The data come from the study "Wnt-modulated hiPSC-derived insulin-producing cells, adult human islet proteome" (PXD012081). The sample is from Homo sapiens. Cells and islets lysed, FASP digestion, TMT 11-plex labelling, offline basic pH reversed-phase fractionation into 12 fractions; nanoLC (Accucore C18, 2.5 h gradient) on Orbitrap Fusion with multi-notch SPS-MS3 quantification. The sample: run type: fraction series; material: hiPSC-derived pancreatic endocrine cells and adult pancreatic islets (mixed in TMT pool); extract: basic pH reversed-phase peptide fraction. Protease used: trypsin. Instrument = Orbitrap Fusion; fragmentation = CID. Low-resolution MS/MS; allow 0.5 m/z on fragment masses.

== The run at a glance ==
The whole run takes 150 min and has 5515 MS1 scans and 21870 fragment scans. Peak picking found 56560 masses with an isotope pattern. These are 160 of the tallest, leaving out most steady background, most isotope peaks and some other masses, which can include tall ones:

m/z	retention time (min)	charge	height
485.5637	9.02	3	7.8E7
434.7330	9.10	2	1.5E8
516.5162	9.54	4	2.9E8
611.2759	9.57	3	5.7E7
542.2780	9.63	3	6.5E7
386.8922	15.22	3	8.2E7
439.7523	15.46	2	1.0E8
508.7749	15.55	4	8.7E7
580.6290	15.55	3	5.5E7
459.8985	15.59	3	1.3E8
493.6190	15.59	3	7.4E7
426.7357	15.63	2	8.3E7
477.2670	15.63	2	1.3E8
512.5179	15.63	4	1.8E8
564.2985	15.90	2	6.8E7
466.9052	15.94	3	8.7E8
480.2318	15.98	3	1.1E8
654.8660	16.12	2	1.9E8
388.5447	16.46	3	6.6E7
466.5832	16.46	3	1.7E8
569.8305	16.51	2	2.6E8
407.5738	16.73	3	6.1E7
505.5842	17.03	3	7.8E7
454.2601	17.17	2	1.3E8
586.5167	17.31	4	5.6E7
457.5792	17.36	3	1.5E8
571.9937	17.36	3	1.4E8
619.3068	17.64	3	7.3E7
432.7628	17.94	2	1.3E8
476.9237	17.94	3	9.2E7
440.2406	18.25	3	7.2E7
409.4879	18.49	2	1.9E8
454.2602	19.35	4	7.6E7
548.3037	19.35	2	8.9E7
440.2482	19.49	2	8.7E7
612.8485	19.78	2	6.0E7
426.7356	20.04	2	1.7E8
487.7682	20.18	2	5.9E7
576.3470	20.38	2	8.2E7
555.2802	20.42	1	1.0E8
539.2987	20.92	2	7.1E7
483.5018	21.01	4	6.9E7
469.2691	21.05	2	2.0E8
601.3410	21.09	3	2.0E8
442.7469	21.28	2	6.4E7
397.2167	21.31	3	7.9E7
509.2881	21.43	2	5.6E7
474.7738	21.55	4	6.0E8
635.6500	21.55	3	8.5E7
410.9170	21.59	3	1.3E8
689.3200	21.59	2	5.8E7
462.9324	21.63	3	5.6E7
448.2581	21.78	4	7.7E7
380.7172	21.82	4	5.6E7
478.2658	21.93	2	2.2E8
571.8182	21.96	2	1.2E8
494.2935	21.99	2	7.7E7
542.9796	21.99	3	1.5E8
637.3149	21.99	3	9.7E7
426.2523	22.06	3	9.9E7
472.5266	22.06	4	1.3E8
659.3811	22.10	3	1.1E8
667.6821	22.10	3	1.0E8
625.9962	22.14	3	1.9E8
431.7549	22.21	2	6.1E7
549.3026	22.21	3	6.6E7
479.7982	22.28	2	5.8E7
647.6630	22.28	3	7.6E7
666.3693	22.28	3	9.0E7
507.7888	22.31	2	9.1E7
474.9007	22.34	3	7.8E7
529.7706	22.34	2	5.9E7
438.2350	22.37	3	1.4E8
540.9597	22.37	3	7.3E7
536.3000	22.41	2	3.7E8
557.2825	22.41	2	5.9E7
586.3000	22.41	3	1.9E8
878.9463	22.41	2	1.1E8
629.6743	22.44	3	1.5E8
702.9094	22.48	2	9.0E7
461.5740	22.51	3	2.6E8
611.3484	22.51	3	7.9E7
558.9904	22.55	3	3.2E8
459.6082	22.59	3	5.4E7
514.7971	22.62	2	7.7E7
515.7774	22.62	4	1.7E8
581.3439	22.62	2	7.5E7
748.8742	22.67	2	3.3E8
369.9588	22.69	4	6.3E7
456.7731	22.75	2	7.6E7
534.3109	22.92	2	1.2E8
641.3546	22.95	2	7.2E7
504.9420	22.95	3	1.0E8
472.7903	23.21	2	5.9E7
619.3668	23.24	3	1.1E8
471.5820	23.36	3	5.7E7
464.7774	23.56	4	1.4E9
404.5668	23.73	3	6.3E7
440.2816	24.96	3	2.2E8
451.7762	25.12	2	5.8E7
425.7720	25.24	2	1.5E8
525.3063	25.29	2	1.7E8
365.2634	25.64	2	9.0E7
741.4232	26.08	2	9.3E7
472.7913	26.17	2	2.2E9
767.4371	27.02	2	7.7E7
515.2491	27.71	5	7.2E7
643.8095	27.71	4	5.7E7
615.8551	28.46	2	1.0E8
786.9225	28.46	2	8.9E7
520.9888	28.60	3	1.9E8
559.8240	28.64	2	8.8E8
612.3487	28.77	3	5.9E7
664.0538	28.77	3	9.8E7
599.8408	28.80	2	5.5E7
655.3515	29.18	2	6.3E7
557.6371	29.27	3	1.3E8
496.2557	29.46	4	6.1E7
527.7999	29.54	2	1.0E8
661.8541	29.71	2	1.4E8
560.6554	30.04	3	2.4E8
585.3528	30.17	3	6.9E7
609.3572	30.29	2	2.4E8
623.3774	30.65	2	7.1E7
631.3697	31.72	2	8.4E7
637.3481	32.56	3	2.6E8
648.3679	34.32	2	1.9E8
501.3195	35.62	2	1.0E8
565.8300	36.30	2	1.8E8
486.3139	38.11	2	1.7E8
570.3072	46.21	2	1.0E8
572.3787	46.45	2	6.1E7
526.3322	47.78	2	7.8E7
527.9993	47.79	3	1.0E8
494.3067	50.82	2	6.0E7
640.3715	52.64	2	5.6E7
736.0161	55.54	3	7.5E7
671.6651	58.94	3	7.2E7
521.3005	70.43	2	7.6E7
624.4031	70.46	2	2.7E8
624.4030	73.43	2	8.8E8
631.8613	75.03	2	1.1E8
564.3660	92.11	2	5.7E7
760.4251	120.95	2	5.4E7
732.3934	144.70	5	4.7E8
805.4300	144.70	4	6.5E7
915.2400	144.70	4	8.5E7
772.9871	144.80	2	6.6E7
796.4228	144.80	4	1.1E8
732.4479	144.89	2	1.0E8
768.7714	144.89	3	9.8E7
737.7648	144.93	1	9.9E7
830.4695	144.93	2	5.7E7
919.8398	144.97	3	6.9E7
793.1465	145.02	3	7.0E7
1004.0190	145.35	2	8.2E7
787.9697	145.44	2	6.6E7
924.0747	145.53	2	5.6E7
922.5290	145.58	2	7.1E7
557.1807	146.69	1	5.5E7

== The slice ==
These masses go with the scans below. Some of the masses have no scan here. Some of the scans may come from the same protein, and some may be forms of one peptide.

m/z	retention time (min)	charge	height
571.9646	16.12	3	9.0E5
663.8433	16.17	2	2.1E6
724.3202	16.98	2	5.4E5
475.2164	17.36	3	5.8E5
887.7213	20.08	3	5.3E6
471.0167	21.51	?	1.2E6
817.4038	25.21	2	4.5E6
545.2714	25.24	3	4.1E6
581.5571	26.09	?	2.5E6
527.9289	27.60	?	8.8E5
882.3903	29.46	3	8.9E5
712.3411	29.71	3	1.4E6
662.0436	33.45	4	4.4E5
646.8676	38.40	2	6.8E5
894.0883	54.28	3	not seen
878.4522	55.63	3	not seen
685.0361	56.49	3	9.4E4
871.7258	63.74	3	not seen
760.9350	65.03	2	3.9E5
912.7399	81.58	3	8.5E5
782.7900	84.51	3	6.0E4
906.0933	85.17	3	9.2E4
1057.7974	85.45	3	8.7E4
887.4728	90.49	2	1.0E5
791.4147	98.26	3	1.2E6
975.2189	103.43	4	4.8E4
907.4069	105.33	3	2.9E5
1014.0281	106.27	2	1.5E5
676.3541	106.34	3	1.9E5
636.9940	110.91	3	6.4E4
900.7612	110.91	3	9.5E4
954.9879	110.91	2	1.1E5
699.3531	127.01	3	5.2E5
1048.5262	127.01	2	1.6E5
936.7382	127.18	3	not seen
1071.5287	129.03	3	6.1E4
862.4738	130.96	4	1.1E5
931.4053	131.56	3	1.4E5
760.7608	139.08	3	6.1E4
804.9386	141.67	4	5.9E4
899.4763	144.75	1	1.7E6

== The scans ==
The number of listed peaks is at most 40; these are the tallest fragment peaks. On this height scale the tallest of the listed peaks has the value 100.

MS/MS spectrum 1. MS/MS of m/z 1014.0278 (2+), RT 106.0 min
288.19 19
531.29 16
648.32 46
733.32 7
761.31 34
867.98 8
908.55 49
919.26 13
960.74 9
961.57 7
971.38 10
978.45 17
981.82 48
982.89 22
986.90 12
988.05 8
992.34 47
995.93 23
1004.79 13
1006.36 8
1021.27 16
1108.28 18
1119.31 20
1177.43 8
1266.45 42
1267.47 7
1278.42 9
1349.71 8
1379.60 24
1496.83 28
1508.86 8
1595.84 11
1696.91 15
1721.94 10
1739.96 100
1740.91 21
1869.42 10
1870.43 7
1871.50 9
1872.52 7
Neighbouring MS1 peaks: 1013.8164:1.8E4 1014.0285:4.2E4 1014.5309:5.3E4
Assignments: y2 +LR 288.19; y5 +GAD 531.29; y9 919.26; y10 +S 1006.36; y11 +L 1119.31; y12 +F 1266.45; y13 +I 1379.60; y14 +E 1508.86; y15 +S 1595.84; y16 +T 1696.91; b4 648.32; b5 +I 761.31; b6 +F 908.55; b7 +L 1021.27; b12 1496.83; b15 +GAD 1739.96; b9-H2O 1177.43; b11-H2O 1349.71; b15-H2O 1721.94; a5 733.32; precursor-H2O²⁺ 1004.79; y12 M+1 1267.47; b15 M+1 1740.91
Candidate: [TMT6plex]-TTSEIFLSSTAEGADLR
Reliability: very high
Also possible: none in contention

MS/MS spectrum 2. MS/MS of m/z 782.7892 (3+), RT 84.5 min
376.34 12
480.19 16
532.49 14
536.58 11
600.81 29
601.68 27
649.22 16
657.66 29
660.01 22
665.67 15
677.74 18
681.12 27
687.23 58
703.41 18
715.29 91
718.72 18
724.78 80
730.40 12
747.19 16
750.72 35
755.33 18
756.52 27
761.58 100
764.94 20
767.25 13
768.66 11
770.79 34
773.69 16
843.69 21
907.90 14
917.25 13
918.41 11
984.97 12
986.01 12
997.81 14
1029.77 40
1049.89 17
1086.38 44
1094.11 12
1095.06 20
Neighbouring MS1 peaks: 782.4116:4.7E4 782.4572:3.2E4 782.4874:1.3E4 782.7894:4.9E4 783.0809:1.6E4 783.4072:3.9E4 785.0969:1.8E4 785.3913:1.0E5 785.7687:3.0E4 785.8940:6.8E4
Assignments: y1 +K[TMT6plex] 376.34; y2 +R 532.49; b5²⁺ 536.58; b6²⁺ +E 600.81; b7²⁺ +L 657.66; b8²⁺ +D 715.29; b10²⁺ +EQ 843.69; b11²⁺ +Q[Deamidated] 907.90; b12²⁺ +R 986.01
Candidate: [TMT6plex]-K[TMT6plex]LEELELDEQQ[Deamidated]RK[TMT6plex]
Reliability: low
Also possible: [TMT6plex]-K[TMT6plex]LEELELDEQ[Deamidated]QRK[TMT6plex] (low)

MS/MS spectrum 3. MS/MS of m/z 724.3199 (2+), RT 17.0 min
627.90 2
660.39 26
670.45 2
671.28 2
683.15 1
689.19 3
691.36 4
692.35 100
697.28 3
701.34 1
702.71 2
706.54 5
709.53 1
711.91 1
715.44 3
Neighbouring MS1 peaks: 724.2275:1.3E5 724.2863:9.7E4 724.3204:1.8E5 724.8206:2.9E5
Assignments: precursor-H2O²⁺ 715.44
Candidate: [TMT6plex]-M[Oxidation]SSWATC[Carbamidomethyl]GM[Oxidation]R
Reliability: low
Also possible: none in contention

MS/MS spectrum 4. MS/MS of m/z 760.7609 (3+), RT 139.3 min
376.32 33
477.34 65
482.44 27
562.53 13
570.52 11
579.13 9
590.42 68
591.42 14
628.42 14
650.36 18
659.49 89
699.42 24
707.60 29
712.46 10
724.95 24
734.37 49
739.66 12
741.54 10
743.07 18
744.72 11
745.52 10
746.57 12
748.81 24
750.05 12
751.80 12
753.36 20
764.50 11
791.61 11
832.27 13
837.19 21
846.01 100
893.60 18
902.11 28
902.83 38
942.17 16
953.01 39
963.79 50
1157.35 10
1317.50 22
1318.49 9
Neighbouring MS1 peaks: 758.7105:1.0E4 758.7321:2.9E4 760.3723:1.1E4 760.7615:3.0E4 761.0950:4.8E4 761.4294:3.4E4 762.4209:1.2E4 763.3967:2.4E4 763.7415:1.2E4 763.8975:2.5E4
Assignments: y1 +K[TMT6plex] 376.32; y2 +T 477.34; y3 +I 590.42; y4 +Y 753.36; y6 +PL 963.79; y6²⁺ 482.44; y7²⁺ +C[Carbamidomethyl] 562.53; y10²⁺ +QTN[Deamidated] 734.37; y11²⁺ +N 791.61; b4 628.42; b5 +A 699.42; b10²⁺ 659.49; b12²⁺ +PL 764.50; b13²⁺ +Y 846.01; b14²⁺ +I 902.83; b15²⁺ +T 953.01; b9-H2O²⁺ 570.52; b10-H2O²⁺ 650.36; b14-H2O²⁺ 893.60; y3 M+1 591.42
Candidate: [TMT6plex]-AITIANQTN[Deamidated]C[Carbamidomethyl]PLYITK[TMT6plex]
Reliability: low
Also possible: [TMT6plex]-AITIAN[Deamidated]QTNC[Carbamidomethyl]PLYITK[TMT6plex] (very low); [TMT6plex]-AITIANQ[Deamidated]TNC[Carbamidomethyl]PLYITK[TMT6plex] (very low)

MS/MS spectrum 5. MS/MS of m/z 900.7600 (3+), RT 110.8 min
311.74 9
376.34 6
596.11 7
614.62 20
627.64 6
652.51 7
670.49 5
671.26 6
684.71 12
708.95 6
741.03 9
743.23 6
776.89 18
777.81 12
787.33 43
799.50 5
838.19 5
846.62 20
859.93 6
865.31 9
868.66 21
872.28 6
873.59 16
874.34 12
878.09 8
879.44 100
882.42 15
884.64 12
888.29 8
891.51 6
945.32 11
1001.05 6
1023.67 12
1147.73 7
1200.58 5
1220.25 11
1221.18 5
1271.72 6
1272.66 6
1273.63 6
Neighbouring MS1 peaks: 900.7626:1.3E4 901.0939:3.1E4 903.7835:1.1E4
Assignments: y6 743.23; y8 +AM 945.32; y10 +C[Carbamidomethyl]D 1220.25; b8²⁺ 627.64; b9²⁺ +L 684.71; b10²⁺ +I 741.03; y10 M+1 1221.18
Candidate: [TMT6plex]-FREC[Carbamidomethyl]NM[Oxidation]GNLIC[Carbamidomethyl]DAMINNNLR
Reliability: high
Also possible: none in contention

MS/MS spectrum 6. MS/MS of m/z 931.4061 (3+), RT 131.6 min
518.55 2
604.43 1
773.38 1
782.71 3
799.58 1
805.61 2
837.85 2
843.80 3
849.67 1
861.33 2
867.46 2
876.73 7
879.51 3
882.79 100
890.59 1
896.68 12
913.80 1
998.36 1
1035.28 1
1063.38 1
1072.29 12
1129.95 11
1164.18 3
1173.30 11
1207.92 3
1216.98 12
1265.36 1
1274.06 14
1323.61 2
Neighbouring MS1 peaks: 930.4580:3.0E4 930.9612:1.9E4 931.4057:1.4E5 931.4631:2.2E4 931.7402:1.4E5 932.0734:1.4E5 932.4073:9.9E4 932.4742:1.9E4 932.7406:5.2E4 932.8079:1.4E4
Assignments: y11 1323.61; b16²⁺ 1072.29; b17²⁺ +D 1129.95; b18²⁺ +S 1173.30; b18-H2O²⁺ 1164.18
Candidate: [TMT6plex]-LPGM[Oxidation]EYVDGDFQC[Carbamidomethyl]HTFDSSNVE
Reliability: high
Also possible: none in contention

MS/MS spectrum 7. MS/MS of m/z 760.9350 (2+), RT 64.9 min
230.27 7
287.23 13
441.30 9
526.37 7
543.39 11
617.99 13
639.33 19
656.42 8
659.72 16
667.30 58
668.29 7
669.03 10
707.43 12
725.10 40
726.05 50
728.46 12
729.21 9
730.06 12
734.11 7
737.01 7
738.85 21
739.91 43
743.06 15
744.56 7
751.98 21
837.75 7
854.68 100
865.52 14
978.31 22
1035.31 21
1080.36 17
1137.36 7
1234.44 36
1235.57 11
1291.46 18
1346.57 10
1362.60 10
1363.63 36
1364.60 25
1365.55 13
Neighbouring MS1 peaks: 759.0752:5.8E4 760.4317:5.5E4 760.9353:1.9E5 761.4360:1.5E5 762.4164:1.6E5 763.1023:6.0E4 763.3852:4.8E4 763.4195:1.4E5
Assignments: y5 543.39; y6 +L 656.42; y8 +PT 854.68; y10 +PE 1080.36; y11 +G 1137.36; y12 +P 1234.44; y12²⁺ 617.99; b1 +[TMT6plex]-G 287.23; b3 +PG 441.30; b5 +PE 667.30; b7 +PT 865.52; b8 +L 978.31; b9 +G 1035.31; b12 +PLT 1346.57; y5-NH3 526.37; a5 or y6-NH3 639.33; precursor-H2O²⁺ 751.98; b5 M+1 668.29; y12 M+1 1235.57
Candidate: [TMT6plex]-GPGPEPTLGPLTR
Reliability: very high
Also possible: none in contention

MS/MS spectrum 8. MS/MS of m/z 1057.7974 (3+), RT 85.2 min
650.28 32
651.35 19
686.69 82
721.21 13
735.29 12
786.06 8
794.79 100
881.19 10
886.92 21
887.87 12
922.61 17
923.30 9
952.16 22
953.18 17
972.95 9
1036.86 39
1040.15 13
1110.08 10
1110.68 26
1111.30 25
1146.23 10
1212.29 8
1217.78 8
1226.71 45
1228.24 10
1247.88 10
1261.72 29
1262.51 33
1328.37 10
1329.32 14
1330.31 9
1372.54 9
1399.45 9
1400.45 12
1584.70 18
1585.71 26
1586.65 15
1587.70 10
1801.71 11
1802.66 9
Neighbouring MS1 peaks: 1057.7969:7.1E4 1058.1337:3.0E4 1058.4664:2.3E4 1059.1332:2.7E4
Assignments: y6 650.28; y7 +A 721.21; y8 +C[Carbamidomethyl] 881.19; y9 +A 952.16; y12 +TC[Carbamidomethyl]D 1328.37; y13 +A 1399.45; y15 +GQ 1584.70; b4 735.29; b9²⁺ 686.69; b11²⁺ +TD 794.79; b13²⁺ +GQ 886.92; b14²⁺ +A 922.61; b15²⁺ +T 972.95; b17²⁺ +C[Carbamidomethyl]D 1110.68; b18²⁺ +A 1146.23; b20²⁺ +C[Carbamidomethyl]A 1261.72; y9 M+1 953.18
Candidate: [TMT6plex]-RFSDTC[Carbamidomethyl]FLDTDGQATC[Carbamidomethyl]DAC[Carbamidomethyl]APGYTGR
Reliability: high
Also possible: none in contention

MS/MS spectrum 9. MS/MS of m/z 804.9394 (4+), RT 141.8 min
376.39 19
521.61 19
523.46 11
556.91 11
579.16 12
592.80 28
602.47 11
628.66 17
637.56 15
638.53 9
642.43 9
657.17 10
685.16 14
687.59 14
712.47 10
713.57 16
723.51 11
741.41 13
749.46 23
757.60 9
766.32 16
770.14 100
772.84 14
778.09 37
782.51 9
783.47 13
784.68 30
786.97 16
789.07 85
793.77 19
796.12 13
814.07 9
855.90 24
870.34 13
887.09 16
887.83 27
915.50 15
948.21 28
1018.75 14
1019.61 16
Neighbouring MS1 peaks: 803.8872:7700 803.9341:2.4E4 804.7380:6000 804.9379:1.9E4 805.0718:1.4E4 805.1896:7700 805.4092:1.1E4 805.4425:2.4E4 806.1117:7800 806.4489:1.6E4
Assignments: y1 +K[TMT6plex] 376.39; y8²⁺ 685.16; y9²⁺ +E 749.46; y10²⁺ +E 814.07; y11²⁺ +M[Oxidation] 887.83; b4 642.43; b5 +V 741.41; b12²⁺ 796.12; b3-H2O 523.46; b5-H2O 723.51; b11-H2O²⁺ or a5 713.57
Candidate: [TMT6plex]-VLVTVEEDDTIM[Oxidation]EELVDNHGK[TMT6plex]K[TMT6plex]
Reliability: very high
Also possible: none in contention

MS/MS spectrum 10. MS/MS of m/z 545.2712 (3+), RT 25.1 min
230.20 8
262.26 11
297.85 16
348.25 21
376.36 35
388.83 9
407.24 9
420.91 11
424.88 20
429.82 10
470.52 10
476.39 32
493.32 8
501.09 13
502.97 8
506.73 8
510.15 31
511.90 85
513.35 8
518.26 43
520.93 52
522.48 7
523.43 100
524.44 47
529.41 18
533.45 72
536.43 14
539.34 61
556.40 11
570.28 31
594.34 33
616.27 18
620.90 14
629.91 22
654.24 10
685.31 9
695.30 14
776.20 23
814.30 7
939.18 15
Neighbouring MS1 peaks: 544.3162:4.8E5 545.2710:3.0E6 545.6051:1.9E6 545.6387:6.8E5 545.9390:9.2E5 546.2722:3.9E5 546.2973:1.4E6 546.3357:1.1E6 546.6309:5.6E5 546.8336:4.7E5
Assignments: y1 +K[TMT6plex] 376.36; y2 +M[Oxidation] 523.43; y2²⁺ 262.26; y3 +A 594.34; y3²⁺ 297.85; y4 +T 695.30; y4²⁺ 348.25; y5²⁺ +Y 429.82; y6²⁺ +C[Carbamidomethyl] 510.15; b4 616.27; b5 +C[Carbamidomethyl] 776.20; b5²⁺ 388.83; b6 +Y 939.18; b6²⁺ 470.52; b7²⁺ +T 520.93; b8²⁺ +A 556.40; b9²⁺ +M[Oxidation] 629.91; y5-H2O²⁺ 420.91; b7-H2O²⁺ 511.90; b9-H2O²⁺ 620.90; precursor-H2O³⁺ 539.34; y2 M+1 524.44
Candidate: [TMT6plex]-ADAEC[Carbamidomethyl]YTAM[Oxidation]K[TMT6plex]
Reliability: very high
Also possible: none in contention

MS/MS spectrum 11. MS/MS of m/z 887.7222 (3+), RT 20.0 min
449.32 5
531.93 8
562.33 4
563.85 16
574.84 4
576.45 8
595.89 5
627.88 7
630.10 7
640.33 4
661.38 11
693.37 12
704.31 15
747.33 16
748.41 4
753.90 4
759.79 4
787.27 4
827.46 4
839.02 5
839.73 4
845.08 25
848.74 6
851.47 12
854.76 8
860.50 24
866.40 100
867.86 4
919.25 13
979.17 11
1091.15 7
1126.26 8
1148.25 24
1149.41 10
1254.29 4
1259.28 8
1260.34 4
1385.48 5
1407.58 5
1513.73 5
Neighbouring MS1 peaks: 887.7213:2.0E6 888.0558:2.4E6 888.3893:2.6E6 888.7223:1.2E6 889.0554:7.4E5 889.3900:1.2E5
Assignments: y4 449.32; y5 +L 562.33; y8 +GGA 747.33; y10 +GD 919.25; y13 +GGD 1148.25; y13²⁺ 574.84; y15 +MQ 1407.58; y19²⁺ 979.17; b3 +[TMT6plex]-M[Oxidation]QA 576.45; b7²⁺ 563.85; b8 +Q 1254.29; b9 +M 1385.48; b9²⁺ 693.37; b10 +Q 1513.73; b22³⁺ 848.74; b4 or y15²⁺ 704.31; y8 M+1 748.41; y13 M+1 1149.41
Candidate: [TMT6plex]-M[Oxidation]QAQM[Dioxidation]QMQMQGGDGDGGALGHHV
Reliability: low
Also possible: [TMT6plex]-M[Oxidation]QAQMQM[Dioxidation]QMQGGDGDGGALGHHV (very low); [TMT6plex]-MQAQM[Dioxidation]QM[Oxidation]QMQGGDGDGGALGHHV (very low)

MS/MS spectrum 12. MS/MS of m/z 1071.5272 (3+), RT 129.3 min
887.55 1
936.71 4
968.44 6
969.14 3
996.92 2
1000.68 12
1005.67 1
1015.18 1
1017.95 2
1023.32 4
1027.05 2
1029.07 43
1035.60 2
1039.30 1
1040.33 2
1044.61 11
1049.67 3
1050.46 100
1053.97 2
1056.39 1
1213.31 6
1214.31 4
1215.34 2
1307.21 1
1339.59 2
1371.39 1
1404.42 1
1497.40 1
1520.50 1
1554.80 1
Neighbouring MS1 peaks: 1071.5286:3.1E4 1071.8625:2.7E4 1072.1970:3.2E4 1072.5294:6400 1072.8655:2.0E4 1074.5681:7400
Assignments: y11 1213.31; b15²⁺ 1000.68; y19-H2O²⁺ 1044.61; y11 M+1 1214.31
Candidate: [TMT6plex]-LENNM[Oxidation]LM[Oxidation]LPSVRPQDAGTYVC[Carbamidomethyl]TATNR
Reliability: low
Also possible: none in contention

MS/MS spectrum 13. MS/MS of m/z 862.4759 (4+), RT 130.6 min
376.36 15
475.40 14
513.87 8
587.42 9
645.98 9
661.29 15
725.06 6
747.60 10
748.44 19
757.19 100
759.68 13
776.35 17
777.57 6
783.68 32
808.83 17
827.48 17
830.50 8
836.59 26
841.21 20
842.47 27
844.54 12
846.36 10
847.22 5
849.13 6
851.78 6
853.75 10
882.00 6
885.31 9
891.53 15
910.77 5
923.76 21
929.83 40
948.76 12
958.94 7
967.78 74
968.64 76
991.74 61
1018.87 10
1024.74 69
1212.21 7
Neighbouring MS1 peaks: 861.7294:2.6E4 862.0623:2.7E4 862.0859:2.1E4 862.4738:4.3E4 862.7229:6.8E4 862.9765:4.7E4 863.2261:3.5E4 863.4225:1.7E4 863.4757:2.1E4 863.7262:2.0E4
Assignments: y1 +K[TMT6plex] 376.36; y2 +V 475.40; y4 +GE 661.29; y5 +D 776.35; y7 +TF 1024.74; y11²⁺ 757.19; b5²⁺ 513.87; b10²⁺ 783.68; b14³⁺ 645.98; b17³⁺ +PPF 759.68; b18²⁺ +M[Oxidation] 1212.21; b18³⁺ 808.83; b19³⁺ +T 842.47; b20³⁺ +F 891.53; b21³⁺ +D 929.83; b22³⁺ +G 948.76; b23³⁺ +E 991.74; y3-NH3 587.42; b12-H2O²⁺ 851.78; y6 or b21-H2O³⁺ 923.76
Candidate: [TMT6plex]-RK[TMT6plex]PADLQNLAPGTNPPFM[Oxidation]TFDGEVK[TMT6plex]
Reliability: very high
Also possible: none in contention

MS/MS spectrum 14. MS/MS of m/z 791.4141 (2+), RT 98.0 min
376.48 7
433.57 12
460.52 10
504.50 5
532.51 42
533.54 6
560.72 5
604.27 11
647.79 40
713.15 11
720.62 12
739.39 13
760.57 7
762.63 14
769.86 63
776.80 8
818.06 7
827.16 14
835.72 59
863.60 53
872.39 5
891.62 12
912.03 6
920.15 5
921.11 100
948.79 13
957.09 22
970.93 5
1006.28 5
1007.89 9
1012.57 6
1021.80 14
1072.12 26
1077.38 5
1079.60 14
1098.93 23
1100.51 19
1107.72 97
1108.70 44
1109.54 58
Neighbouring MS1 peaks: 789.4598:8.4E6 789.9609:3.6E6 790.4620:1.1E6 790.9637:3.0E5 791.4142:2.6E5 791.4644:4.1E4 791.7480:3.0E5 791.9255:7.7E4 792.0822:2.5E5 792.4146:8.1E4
Assignments: none
Candidate: not identified

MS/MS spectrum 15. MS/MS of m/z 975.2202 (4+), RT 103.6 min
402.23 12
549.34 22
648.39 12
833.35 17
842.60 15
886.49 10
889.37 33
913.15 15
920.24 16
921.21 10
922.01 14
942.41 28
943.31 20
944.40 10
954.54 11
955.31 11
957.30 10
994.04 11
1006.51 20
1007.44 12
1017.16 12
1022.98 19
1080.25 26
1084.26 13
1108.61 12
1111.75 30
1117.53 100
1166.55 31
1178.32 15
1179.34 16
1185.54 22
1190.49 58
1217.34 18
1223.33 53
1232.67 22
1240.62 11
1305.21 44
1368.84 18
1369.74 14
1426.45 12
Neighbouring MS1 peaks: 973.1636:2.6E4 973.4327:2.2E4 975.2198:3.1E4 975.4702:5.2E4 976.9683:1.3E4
Assignments: y4 402.23; y5 +F 549.34; y6 +V 648.39; y8 +GQ 833.35; y9 +S 920.24; b13²⁺ 942.41; b14²⁺ +Q 1006.51; b15²⁺ +M[Oxidation] 1080.25; b16²⁺ +G 1108.61; b17²⁺ +Y 1190.49; b18²⁺ +T 1240.62; b21²⁺ +QGA 1368.84; y9 M+1 921.21
Candidate: [TMT6plex]-LGTDK[TMT6plex]C[Carbamidomethyl]DNSSM[Oxidation]SLQM[Oxidation]GYTQGANQSGQVFGLGR
Reliability: high
Also possible: none in contention

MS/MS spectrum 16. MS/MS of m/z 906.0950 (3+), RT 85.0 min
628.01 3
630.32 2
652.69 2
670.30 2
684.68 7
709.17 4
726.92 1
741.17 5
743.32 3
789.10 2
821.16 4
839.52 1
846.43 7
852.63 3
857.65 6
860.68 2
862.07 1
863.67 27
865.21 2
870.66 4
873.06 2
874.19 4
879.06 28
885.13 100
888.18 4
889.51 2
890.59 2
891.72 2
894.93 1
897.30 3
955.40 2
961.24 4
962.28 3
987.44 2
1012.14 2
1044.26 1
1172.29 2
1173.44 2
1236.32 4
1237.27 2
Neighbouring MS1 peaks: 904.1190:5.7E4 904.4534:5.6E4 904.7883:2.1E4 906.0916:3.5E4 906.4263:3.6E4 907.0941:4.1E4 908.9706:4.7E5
Assignments: y5 630.32; y6 +I 743.32; y8 +AM[Oxidation] 961.24; y8 M+1 962.28
Candidate: [TMT6plex]-FREC[Carbamidomethyl]NM[Oxidation]GNLIC[Carbamidomethyl]DAM[Oxidation]INNNLR
Reliability: high
Also possible: none in contention

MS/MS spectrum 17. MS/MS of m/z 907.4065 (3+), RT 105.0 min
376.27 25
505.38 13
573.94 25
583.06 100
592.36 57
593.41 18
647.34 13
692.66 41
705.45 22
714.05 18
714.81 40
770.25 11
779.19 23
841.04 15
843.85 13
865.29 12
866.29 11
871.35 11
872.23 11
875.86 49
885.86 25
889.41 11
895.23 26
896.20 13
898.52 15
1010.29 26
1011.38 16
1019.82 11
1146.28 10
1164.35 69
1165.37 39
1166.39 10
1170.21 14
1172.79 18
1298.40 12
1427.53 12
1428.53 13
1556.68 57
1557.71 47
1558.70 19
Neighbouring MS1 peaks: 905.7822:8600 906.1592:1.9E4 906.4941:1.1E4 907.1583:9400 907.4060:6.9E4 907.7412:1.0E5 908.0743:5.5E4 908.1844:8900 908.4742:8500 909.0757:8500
Assignments: y1 +K[TMT6plex] 376.27; y2 +E 505.38; y3 +S 592.36; y4 +I 705.45; y5 +C[Carbamidomethyl] 865.29; y8 +PDS 1164.35; y8²⁺ 583.06; y9²⁺ +E 647.34; b5 895.23; b6 +D 1010.29; b7 +C[Carbamidomethyl] 1170.21; b8 +Q 1298.40; b9 +E 1427.53; b9²⁺ 714.05; b10 +E 1556.68; b10²⁺ 779.19; b12-H2O²⁺ 875.86; y17²⁺ or b17²⁺ 1172.79; y3 M+1 593.41; b5 M+1 896.20; b6 M+1 1011.38; y8 M+1 1165.37; b10 M+1 1557.71
Candidate: [TMT6plex]-FMC[Carbamidomethyl]NLDC[Carbamidomethyl]QEEPDSC[Carbamidomethyl]ISEK[TMT6plex]
Reliability: very high
Also possible: none in contention

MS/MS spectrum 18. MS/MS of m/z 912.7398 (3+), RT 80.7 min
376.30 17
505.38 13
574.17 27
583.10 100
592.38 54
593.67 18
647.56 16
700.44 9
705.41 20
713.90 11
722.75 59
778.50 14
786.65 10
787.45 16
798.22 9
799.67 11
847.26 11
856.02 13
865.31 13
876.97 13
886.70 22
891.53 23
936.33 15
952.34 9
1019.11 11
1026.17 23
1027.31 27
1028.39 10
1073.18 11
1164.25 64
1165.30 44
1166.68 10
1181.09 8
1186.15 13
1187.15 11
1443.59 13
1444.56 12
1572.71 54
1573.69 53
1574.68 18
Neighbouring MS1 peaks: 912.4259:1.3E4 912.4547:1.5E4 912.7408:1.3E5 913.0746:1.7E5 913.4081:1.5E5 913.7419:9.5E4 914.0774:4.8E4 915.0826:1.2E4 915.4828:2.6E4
Relative to scan 17, the neutral mass is about 16.00 Da heavier. Recurring here: scan 17's y1, y2, y3, y4, y5, y8, y8²⁺ and y9²⁺. Shifted by that mass: scan 17's b9 to 1443.59, b10 to 1572.71.
Assignments: y1 +K[TMT6plex] 376.30; y2 +E 505.38; y3 +S 592.38; y4 +I 705.41; y5 +C[Carbamidomethyl] 865.31; y6 +S 952.34; y8 +PD 1164.25; y8²⁺ 583.10; y9²⁺ +E 647.56; y12²⁺ +C[Carbamidomethyl]QE 856.02; y15²⁺ +NLD 1027.31; b4 798.22; b9 1443.59; b9²⁺ 722.75; b10 +E 1572.71; b10²⁺ 786.65; b13²⁺ +PDS 936.33; b15²⁺ +C[Carbamidomethyl]I 1073.18; y8 M+1 1165.30; b9 M+1 1444.56; b10 M+1 1573.69
Candidate: [TMT6plex]-FM[Oxidation]C[Carbamidomethyl]NLDC[Carbamidomethyl]QEEPDSC[Carbamidomethyl]ISEK[TMT6plex]
Reliability: very high
Also possible: none in contention

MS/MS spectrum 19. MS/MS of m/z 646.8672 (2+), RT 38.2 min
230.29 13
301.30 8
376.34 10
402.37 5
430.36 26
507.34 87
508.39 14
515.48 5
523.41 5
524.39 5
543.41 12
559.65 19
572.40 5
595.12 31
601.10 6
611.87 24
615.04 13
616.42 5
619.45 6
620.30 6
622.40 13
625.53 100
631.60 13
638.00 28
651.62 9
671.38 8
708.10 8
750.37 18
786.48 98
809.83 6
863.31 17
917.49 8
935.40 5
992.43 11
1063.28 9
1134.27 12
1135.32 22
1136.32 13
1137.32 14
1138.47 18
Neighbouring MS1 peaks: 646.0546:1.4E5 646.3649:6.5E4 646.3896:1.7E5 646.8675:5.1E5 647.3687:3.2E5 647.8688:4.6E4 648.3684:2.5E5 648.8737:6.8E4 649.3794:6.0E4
Assignments: y1 +K[TMT6plex] 376.34; y2 +M 507.34; y3 +D 622.40; y4 +Q 750.37; y6 +EI 992.43; b1 +[TMT6plex]-A 301.30; b2 +E 430.36; b3 +I 543.41; b4 +Q 671.38; b5 +D 786.48; b6 +M 917.49; a2 402.37; a3 515.48; precursor-H2O²⁺ 638.00; y2 M+1 508.39
Candidate: [TMT6plex]-AEIQDMK[TMT6plex]
Reliability: very high
Also possible: none in contention

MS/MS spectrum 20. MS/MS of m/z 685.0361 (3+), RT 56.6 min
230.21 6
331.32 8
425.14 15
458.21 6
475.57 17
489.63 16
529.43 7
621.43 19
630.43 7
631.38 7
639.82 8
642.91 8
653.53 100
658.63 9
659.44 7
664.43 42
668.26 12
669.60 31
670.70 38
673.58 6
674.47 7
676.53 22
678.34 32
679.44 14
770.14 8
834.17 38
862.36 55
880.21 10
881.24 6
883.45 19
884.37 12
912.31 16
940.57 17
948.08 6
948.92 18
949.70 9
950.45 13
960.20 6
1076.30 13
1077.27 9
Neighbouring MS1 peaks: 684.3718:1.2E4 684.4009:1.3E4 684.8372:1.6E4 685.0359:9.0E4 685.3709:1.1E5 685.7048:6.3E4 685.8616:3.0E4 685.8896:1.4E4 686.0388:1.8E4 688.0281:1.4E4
Assignments: y5 678.34; y7 +SD 880.21; y9 +PV 1076.30; y14²⁺ 862.36; b11²⁺ 770.14; b12²⁺ +Q 834.17; b13²⁺ +V 883.45; b6-NH3 960.20; y5 M+1 679.44; y7 M+1 881.24; y9 M+1 1077.27
Candidate: [TMT6plex]-TPTYREPVSDYQVLR
Reliability: very high
Also possible: none in contention

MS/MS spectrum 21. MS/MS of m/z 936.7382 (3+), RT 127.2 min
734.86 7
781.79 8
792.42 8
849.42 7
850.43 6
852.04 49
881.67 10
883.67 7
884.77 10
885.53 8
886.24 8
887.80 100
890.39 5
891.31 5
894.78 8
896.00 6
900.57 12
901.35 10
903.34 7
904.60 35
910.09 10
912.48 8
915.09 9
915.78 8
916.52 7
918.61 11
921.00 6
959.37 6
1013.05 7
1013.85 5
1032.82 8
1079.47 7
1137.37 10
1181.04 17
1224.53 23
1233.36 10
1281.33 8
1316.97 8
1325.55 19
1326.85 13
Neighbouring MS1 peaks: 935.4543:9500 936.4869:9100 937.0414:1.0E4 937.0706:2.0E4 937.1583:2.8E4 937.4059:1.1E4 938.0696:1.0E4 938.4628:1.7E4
Assignments: y21²⁺ 1233.36; b13²⁺ 887.80; b17²⁺ 1137.37; b18²⁺ +S 1181.04; b19²⁺ or y21-H2O²⁺ 1224.53
Candidate: [TMT6plex]-LP[Oxidation]GM[Oxidation]EYVDGDFQC[Carbamidomethyl]HTFDSSNVE
Reliability: very low
Also possible: none in contention

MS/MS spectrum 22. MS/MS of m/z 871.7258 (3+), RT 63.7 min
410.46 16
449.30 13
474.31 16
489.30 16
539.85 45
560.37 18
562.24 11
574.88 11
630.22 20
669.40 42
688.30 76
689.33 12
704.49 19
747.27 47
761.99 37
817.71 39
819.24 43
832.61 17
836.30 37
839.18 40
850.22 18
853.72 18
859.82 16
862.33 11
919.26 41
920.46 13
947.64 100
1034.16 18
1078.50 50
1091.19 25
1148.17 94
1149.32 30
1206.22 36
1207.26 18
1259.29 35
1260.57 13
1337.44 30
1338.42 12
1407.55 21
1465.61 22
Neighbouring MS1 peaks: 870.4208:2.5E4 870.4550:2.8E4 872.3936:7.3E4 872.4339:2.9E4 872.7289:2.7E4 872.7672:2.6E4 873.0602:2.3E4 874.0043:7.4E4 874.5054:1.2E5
Assignments: y4 449.30; y5 +L 562.24; y8 +GGA 747.27; y9 +D 862.33; y10 +G 919.26; y11 +D 1034.16; y12 +G 1091.19; y13 +G 1148.17; y13²⁺ 574.88; y15 +MQ 1407.55; y15²⁺ 704.49; b2 +[TMT6plex]-MQ 489.30; b3 +A 560.37; b4 +Q 688.30; b5 +M 819.24; b6²⁺ +Q 474.31; b7 +M 1078.50; b7²⁺ 539.85; b8 +Q 1206.22; b9 +M 1337.44; b9²⁺ 669.40; b10 +Q 1465.61; b11²⁺ +G 761.99; b22³⁺ 832.61; y14-NH3²⁺ or y14-H2O²⁺ 630.22; b4 M+1 689.33; y10 M+1 920.46; y13 M+1 1149.32; b8 M+1 1207.26; b9 M+1 1338.42
Candidate: [TMT6plex]-MQAQMQMQMQGGDGDGGALGHHV
Reliability: very high
Also possible: none in contention

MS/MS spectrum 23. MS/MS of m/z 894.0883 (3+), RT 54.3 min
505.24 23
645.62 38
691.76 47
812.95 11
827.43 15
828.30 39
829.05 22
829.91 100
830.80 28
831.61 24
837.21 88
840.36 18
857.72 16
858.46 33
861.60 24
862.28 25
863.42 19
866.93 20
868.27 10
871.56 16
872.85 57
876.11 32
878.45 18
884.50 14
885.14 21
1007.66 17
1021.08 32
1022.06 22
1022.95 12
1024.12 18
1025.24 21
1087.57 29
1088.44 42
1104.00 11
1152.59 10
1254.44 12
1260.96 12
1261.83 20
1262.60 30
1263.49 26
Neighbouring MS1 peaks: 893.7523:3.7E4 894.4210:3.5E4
Assignments: y9²⁺ 691.76; y11²⁺ +FE 829.91; y15²⁺ 1007.66; y16²⁺ +C[Carbamidomethyl] 1087.57; b2 +[TMT6plex]-C[Carbamidomethyl]D 505.24; b10²⁺ 828.30
Candidate: [TMT6plex]-C[Carbamidomethyl]DC[Carbamidomethyl]PSGDFEK[TMT6plex]PYC[Carbamidomethyl]QVTTR via the M+2 peak
Reliability: low
Also possible: none in contention

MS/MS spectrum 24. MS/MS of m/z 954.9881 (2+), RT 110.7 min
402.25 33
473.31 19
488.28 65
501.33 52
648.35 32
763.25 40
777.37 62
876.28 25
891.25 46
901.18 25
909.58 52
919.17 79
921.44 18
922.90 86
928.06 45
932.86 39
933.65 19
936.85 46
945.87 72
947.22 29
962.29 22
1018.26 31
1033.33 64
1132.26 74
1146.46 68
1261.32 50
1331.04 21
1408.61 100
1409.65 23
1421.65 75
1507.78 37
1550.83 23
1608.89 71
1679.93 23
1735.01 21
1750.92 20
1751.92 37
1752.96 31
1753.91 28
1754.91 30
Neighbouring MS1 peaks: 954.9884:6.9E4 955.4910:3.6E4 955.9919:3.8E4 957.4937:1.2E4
Assignments: y4 488.28; y6 +C[Carbamidomethyl]D 763.25; y7 +I 876.28; y8 +A 947.22; y9 +A 1018.26; y10 +N 1132.26; y11 +E 1261.32; y12 +F 1408.61; y13 +V 1507.78; y14 +T 1608.89; b2 +[TMT6plex]-AT 402.25; b3 +V 501.33; b4 +F 648.35; b5 +E 777.37; b6 +N 891.25; b7 +A 962.29; b8 +A 1033.33; b9 +I 1146.46; b11 +C[Carbamidomethyl]D 1421.65; b12 +E 1550.83; b14 +IA 1735.01; a3 473.31; precursor-H2O²⁺ 945.87; y12 M+1 1409.65
Candidate: [TMT6plex]-ATVFENAAIC[Carbamidomethyl]DEIAR
Reliability: very high
Also possible: none in contention

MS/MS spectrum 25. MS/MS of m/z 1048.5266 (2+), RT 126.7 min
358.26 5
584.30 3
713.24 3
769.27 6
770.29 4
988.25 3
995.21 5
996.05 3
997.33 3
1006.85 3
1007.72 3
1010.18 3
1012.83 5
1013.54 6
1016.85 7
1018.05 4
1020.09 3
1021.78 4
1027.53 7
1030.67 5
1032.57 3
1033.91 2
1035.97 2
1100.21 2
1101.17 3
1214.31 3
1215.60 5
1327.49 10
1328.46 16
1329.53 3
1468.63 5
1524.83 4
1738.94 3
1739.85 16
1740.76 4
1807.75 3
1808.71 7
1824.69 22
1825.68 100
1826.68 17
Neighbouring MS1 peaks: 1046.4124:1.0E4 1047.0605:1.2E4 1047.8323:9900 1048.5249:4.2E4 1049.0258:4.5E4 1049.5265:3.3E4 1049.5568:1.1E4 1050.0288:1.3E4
Assignments: y6 769.27; b1 +[TMT6plex]-Q 358.26; b3 +PE 584.30; b4 +E 713.24; b8 1214.31; b9 +L 1327.49; b13 1824.69; b13-NH3 1807.75; y6 M+1 770.29
Candidate: [TMT6plex]-QPEEC[Carbamidomethyl]NLNLPVWDPR
Reliability: high
Also possible: none in contention

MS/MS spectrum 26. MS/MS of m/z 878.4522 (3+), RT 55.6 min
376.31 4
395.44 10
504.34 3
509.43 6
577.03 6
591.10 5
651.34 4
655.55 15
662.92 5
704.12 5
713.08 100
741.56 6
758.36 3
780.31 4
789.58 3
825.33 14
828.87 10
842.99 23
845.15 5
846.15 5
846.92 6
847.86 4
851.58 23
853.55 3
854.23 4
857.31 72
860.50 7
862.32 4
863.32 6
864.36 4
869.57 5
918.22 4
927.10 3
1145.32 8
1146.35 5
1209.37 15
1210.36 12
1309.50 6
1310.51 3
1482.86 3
Assignments: y1 +K[TMT6plex] 376.31; y2 +Q 504.34; y3 +F 651.34; y4 +E 780.31; y7²⁺ +PQM[Oxidation] 577.03; y8 +G 1209.37; y9²⁺ +N[Deamidated] 662.92; b3 +[TMT6plex]-K[TMT6plex]SD 789.58; b3²⁺ 395.44; b5²⁺ +VE 509.43; b6²⁺ +Y 591.10; b7 +E 1309.50; b7²⁺ 655.55; b8²⁺ +N[Deamidated] 713.08; b9²⁺ +G 741.56; b11²⁺ +PQ 854.23; y8 M+1 1210.36; b7 M+1 1310.51
Candidate: [TMT6plex]-K[TMT6plex]SDVEYEN[Deamidated]GPQM[Oxidation]EFQK[TMT6plex]
Reliability: high
Also possible: none in contention

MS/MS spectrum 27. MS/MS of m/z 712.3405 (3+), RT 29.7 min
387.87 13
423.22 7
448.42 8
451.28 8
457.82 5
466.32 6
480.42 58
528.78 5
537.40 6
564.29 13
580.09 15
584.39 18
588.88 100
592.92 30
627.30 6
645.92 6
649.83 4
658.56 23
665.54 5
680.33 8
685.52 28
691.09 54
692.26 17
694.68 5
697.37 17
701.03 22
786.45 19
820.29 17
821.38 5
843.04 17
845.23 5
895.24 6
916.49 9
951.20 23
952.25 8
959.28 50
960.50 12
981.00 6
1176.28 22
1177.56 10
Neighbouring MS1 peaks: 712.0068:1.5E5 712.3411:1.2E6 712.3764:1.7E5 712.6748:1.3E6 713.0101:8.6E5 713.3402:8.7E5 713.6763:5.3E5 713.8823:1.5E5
Assignments: y3 +M[Oxidation]ER 451.28; y4 +L 564.29; y6 +QQ 820.29; y7 +M 951.20; y9 +PQ 1176.28; y9²⁺ 588.88; y10²⁺ +N 645.92; b4²⁺ 387.87; b5 +A 845.23; b5²⁺ 423.22; b6 +N 959.28; b6²⁺ 480.42; b7²⁺ +P 528.78; b8²⁺ +Q 592.92; b9²⁺ +M 658.56; b11²⁺ +QQ 786.45; b12²⁺ +L 843.04; b13²⁺ +M[Oxidation] 916.49; b14²⁺ +E 981.00; y6 M+1 821.38; y7 M+1 952.25
Candidate: [TMT6plex]-HMIM[Dioxidation]ANPQMQQLM[Oxidation]ER
Reliability: low
Also possible: [TMT6plex]-HM[Dioxidation]IMANPQMQQLM[Oxidation]ER (low)

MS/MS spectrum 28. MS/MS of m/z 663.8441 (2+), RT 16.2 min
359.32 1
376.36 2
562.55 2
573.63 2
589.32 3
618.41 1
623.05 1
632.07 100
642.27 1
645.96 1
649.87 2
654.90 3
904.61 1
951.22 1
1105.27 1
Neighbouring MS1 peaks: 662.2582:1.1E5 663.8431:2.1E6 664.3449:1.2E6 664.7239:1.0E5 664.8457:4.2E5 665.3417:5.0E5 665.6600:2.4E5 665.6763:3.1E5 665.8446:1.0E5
Assignments: y1 +K[TMT6plex] 376.36; precursor-H2O²⁺ 654.90
Candidate: [TMT6plex]-EM[Oxidation]C[Carbamidomethyl]VGEK[TMT6plex]
Reliability: high
Also possible: none in contention

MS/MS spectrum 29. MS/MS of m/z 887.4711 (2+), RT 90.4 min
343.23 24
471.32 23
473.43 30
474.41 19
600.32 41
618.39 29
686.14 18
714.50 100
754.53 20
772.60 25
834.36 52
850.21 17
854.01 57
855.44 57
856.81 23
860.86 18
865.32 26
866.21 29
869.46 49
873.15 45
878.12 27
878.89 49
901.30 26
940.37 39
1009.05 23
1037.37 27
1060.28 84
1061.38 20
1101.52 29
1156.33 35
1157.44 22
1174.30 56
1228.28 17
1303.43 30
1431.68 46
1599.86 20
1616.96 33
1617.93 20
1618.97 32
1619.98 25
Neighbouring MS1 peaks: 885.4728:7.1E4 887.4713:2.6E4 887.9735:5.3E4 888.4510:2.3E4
Assignments: y7 834.36; y9 +PE 1060.28; y10 +N 1174.30; y11 +E 1303.43; y12 +Q 1431.68; b1 +[TMT6plex]-L 343.23; b2 +Q 471.32; b3 +E 600.32; b4 +N 714.50; b6 +PE 940.37; b12 1599.86; y8-H2O²⁺ 473.43; a4 686.14; precursor-H2O²⁺ 878.12; y9 M+1 1061.38
Candidate: [TMT6plex]-LQENPESC[Carbamidomethyl]LSIVR
Reliability: very high
Also possible: none in contention

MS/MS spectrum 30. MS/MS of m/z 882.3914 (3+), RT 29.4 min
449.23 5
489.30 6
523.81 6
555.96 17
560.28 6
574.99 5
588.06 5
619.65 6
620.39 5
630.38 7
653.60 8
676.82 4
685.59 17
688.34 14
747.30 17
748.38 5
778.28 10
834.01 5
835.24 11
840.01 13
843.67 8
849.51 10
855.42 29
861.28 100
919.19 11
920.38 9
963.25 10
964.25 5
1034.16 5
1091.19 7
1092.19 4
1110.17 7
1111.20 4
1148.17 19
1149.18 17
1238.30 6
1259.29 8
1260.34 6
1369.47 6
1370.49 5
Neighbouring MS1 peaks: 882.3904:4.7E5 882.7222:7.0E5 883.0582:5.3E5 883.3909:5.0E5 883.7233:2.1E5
Compared with scan 22, the neutral mass is about 32.00 Da heavier. Recurring here: scan 22's b3, b4, y4, y8, y10, y12, y13 and y13²⁺. Moved by the same mass, divided by the ion's charge: scan 22's b7 to 1110.17, b8 to 1238.30, b9 to 1369.47, b11²⁺ to 778.28.
Assignments: y4 449.23; y8 747.30; y10 +GD 919.19; y12 +GD 1091.19; y13 +G 1148.17; y13²⁺ 574.99; b2 +[TMT6plex]-MQ 489.30; b3 +A 560.28; b4 +Q 688.34; b5 +M[Oxidation] 835.24; b6 +Q 963.25; b7 +M[Oxidation] 1110.17; b8 +Q 1238.30; b9 +M 1369.47; b11²⁺ +QG 778.28; y14-NH3 1259.29; y8 M+1 748.38; b6 M+1 964.25; y12 M+1 1092.19; b7 M+1 1111.20; y13 M+1 1149.18; y14-NH3 M+1 1260.34; b9 M+1 1370.49
Candidate: [TMT6plex]-MQAQM[Oxidation]QM[Oxidation]QMQGGDGDGGALGHHV
Reliability: high
Also possible: [TMT6plex]-MQAQM[Oxidation]QMQM[Oxidation]QGGDGDGGALGHHV (very low)

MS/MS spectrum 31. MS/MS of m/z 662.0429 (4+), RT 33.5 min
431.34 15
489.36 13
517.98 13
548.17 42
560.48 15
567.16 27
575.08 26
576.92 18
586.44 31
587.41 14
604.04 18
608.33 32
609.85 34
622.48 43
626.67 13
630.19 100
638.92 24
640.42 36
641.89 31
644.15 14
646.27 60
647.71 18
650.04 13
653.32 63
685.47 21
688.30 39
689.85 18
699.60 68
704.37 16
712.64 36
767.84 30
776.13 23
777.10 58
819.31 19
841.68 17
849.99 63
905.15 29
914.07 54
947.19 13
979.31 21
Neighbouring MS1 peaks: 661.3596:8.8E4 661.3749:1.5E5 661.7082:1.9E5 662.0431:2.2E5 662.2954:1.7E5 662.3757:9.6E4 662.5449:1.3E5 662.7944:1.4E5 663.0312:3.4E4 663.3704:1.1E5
Same neutral mass as scan 30, in a different charge state, but 4 min later. A modification may sit on another residue here, which would move the fragments between the two sites. Recurring here: that scan's b2, b3, b4 and y13²⁺.
Assignments: y13²⁺ 575.08; y14²⁺ +Q 638.92; y15²⁺ +M[Oxidation] 712.64; y17²⁺ +M[Oxidation]Q 849.99; y17³⁺ 567.16; y18²⁺ +Q 914.07; y18³⁺ 609.85; y19²⁺ +M 979.31; y19³⁺ 653.32; b2 +[TMT6plex]-MQ 489.36; b3 +A 560.48; b4 +Q 688.30; b5 +M 819.31; y11²⁺ or y16³⁺ 517.98
Candidate: [TMT6plex]-MQAQMQM[Oxidation]QM[Oxidation]QGGDGDGGALGHHV
Reliability: moderate
Also possible: [TMT6plex]-MQAQM[Oxidation]QMQM[Oxidation]QGGDGDGGALGHHV (very low); [TMT6plex]-MQAQM[Oxidation]QM[Oxidation]QMQGGDGDGGALGHHV (very low)

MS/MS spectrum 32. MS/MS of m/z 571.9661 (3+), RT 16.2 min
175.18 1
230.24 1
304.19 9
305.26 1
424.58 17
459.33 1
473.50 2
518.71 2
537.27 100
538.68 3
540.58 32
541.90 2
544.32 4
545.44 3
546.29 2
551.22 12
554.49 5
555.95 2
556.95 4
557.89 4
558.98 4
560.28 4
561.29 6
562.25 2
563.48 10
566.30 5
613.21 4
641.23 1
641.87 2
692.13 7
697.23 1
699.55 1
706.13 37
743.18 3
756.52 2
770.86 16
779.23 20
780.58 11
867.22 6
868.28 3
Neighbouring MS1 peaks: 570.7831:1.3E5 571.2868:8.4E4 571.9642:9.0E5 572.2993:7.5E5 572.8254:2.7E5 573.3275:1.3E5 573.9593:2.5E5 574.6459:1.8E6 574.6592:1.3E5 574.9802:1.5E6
Assignments: y2 +ER 304.19; y5²⁺ +K[TMT6plex]GE 424.58; b6 867.22; b9²⁺ +K[TMT6plex]GE 706.13; b10²⁺ +E 770.86; b6 M+1 868.28
Candidate: [TMT6plex]-SNSFSDK[TMT6plex]GEER
Reliability: very high
Also possible: none in contention

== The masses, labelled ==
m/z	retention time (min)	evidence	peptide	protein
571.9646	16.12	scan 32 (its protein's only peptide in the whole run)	[TMT6plex]-SNSFSDK[TMT6plex]GEER	DYNC2I1 (rests on one peptide)
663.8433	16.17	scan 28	[TMT6plex]-EM[Oxidation]C[Carbamidomethyl]VGEK[TMT6plex]	FKBP9 (or a close relative)
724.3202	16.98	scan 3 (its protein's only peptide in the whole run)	[TMT6plex]-M[Oxidation]SSWATC[Carbamidomethyl]GM[Oxidation]R (uncertain)	TRMT13, if the peptide is right (rests on one peptide)
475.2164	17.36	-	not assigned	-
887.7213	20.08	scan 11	[TMT6plex]-M[Oxidation]QAQM[Dioxidation]QMQMQGGDGDGGALGHHV (site uncertain)	SEPTIN2
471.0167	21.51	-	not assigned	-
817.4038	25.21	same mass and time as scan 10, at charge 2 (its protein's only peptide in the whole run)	[TMT6plex]-ADAEC[Carbamidomethyl]YTAM[Oxidation]K[TMT6plex]	ERLIN2 (rests on one peptide)
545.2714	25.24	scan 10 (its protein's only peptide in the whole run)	[TMT6plex]-ADAEC[Carbamidomethyl]YTAM[Oxidation]K[TMT6plex]	ERLIN2 (rests on one peptide)
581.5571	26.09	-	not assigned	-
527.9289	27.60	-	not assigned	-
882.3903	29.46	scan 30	[TMT6plex]-MQAQM[Oxidation]QM[Oxidation]QMQGGDGDGGALGHHV (site uncertain)	SEPTIN2
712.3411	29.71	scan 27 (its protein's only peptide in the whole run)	[TMT6plex]-HMIM[Dioxidation]ANPQMQQLM[Oxidation]ER (site uncertain)	UBQLN4 (rests on one peptide)
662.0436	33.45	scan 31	[TMT6plex]-MQAQMQM[Oxidation]QM[Oxidation]QGGDGDGGALGHHV (site uncertain)	SEPTIN2
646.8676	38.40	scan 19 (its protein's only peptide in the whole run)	[TMT6plex]-AEIQDMK[TMT6plex]	GET1 (rests on one peptide)
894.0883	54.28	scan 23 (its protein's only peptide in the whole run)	[TMT6plex]-C[Carbamidomethyl]DC[Carbamidomethyl]PSGDFEK[TMT6plex]PYC[Carbamidomethyl]QVTTR via the M+2 peak (uncertain)	CELSR2, if the peptide is right (rests on one peptide)
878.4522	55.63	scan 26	[TMT6plex]-K[TMT6plex]SDVEYEN[Deamidated]GPQM[Oxidation]EFQK[TMT6plex]	KIAA1217
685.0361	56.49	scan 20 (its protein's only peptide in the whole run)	[TMT6plex]-TPTYREPVSDYQVLR	TAF8 (rests on one peptide)
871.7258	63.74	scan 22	[TMT6plex]-MQAQMQMQMQGGDGDGGALGHHV	SEPTIN2
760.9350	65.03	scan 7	[TMT6plex]-GPGPEPTLGPLTR	P4HTM
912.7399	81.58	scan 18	[TMT6plex]-FM[Oxidation]C[Carbamidomethyl]NLDC[Carbamidomethyl]QEEPDSC[Carbamidomethyl]ISEK[TMT6plex]	GLA
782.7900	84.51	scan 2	[TMT6plex]-K[TMT6plex]LEELELDEQQ[Deamidated]RK[TMT6plex] (site uncertain)	MAP2K1
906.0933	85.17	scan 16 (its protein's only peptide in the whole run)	[TMT6plex]-FREC[Carbamidomethyl]NM[Oxidation]GNLIC[Carbamidomethyl]DAM[Oxidation]INNNLR	NT5E (rests on one peptide)
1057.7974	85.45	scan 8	[TMT6plex]-RFSDTC[Carbamidomethyl]FLDTDGQATC[Carbamidomethyl]DAC[Carbamidomethyl]APGYTGR	HSPG2
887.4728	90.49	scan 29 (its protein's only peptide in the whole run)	[TMT6plex]-LQENPESC[Carbamidomethyl]LSIVR	TTF1 (rests on one peptide)
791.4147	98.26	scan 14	not assigned	-
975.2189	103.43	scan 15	[TMT6plex]-LGTDK[TMT6plex]C[Carbamidomethyl]DNSSM[Oxidation]SLQM[Oxidation]GYTQGANQSGQVFGLGR	CNN2
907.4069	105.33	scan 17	[TMT6plex]-FMC[Carbamidomethyl]NLDC[Carbamidomethyl]QEEPDSC[Carbamidomethyl]ISEK[TMT6plex]	GLA
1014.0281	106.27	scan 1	[TMT6plex]-TTSEIFLSSTAEGADLR	ANKHD1
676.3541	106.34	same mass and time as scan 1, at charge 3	[TMT6plex]-TTSEIFLSSTAEGADLR	ANKHD1
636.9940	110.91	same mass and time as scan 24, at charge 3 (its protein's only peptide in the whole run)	[TMT6plex]-ATVFENAAIC[Carbamidomethyl]DEIAR	TBRG1 (rests on one peptide)
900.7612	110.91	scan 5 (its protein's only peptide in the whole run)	[TMT6plex]-FREC[Carbamidomethyl]NM[Oxidation]GNLIC[Carbamidomethyl]DAMINNNLR	NT5E (rests on one peptide)
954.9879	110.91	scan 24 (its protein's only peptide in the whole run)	[TMT6plex]-ATVFENAAIC[Carbamidomethyl]DEIAR	TBRG1 (rests on one peptide)
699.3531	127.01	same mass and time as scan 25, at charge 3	[TMT6plex]-QPEEC[Carbamidomethyl]NLNLPVWDPR	PAPOLA
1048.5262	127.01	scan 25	[TMT6plex]-QPEEC[Carbamidomethyl]NLNLPVWDPR	PAPOLA
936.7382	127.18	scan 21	[TMT6plex]-LP[Oxidation]GM[Oxidation]EYVDGDFQC[Carbamidomethyl]HTFDSSNVE (only a guess)	IGFBP5, if the peptide is right
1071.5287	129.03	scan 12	[TMT6plex]-LENNM[Oxidation]LM[Oxidation]LPSVRPQDAGTYVC[Carbamidomethyl]TATNR (uncertain)	HSPG2, if the peptide is right
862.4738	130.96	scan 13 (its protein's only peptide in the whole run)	[TMT6plex]-RK[TMT6plex]PADLQNLAPGTNPPFM[Oxidation]TFDGEVK[TMT6plex]	CLIC6 (rests on one peptide)
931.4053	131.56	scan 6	[TMT6plex]-LPGM[Oxidation]EYVDGDFQC[Carbamidomethyl]HTFDSSNVE	IGFBP5
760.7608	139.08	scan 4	[TMT6plex]-AITIANQTN[Deamidated]C[Carbamidomethyl]PLYITK[TMT6plex] (site uncertain)	DPYSL2
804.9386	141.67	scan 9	[TMT6plex]-VLVTVEEDDTIM[Oxidation]EELVDNHGK[TMT6plex]K[TMT6plex]	NANS
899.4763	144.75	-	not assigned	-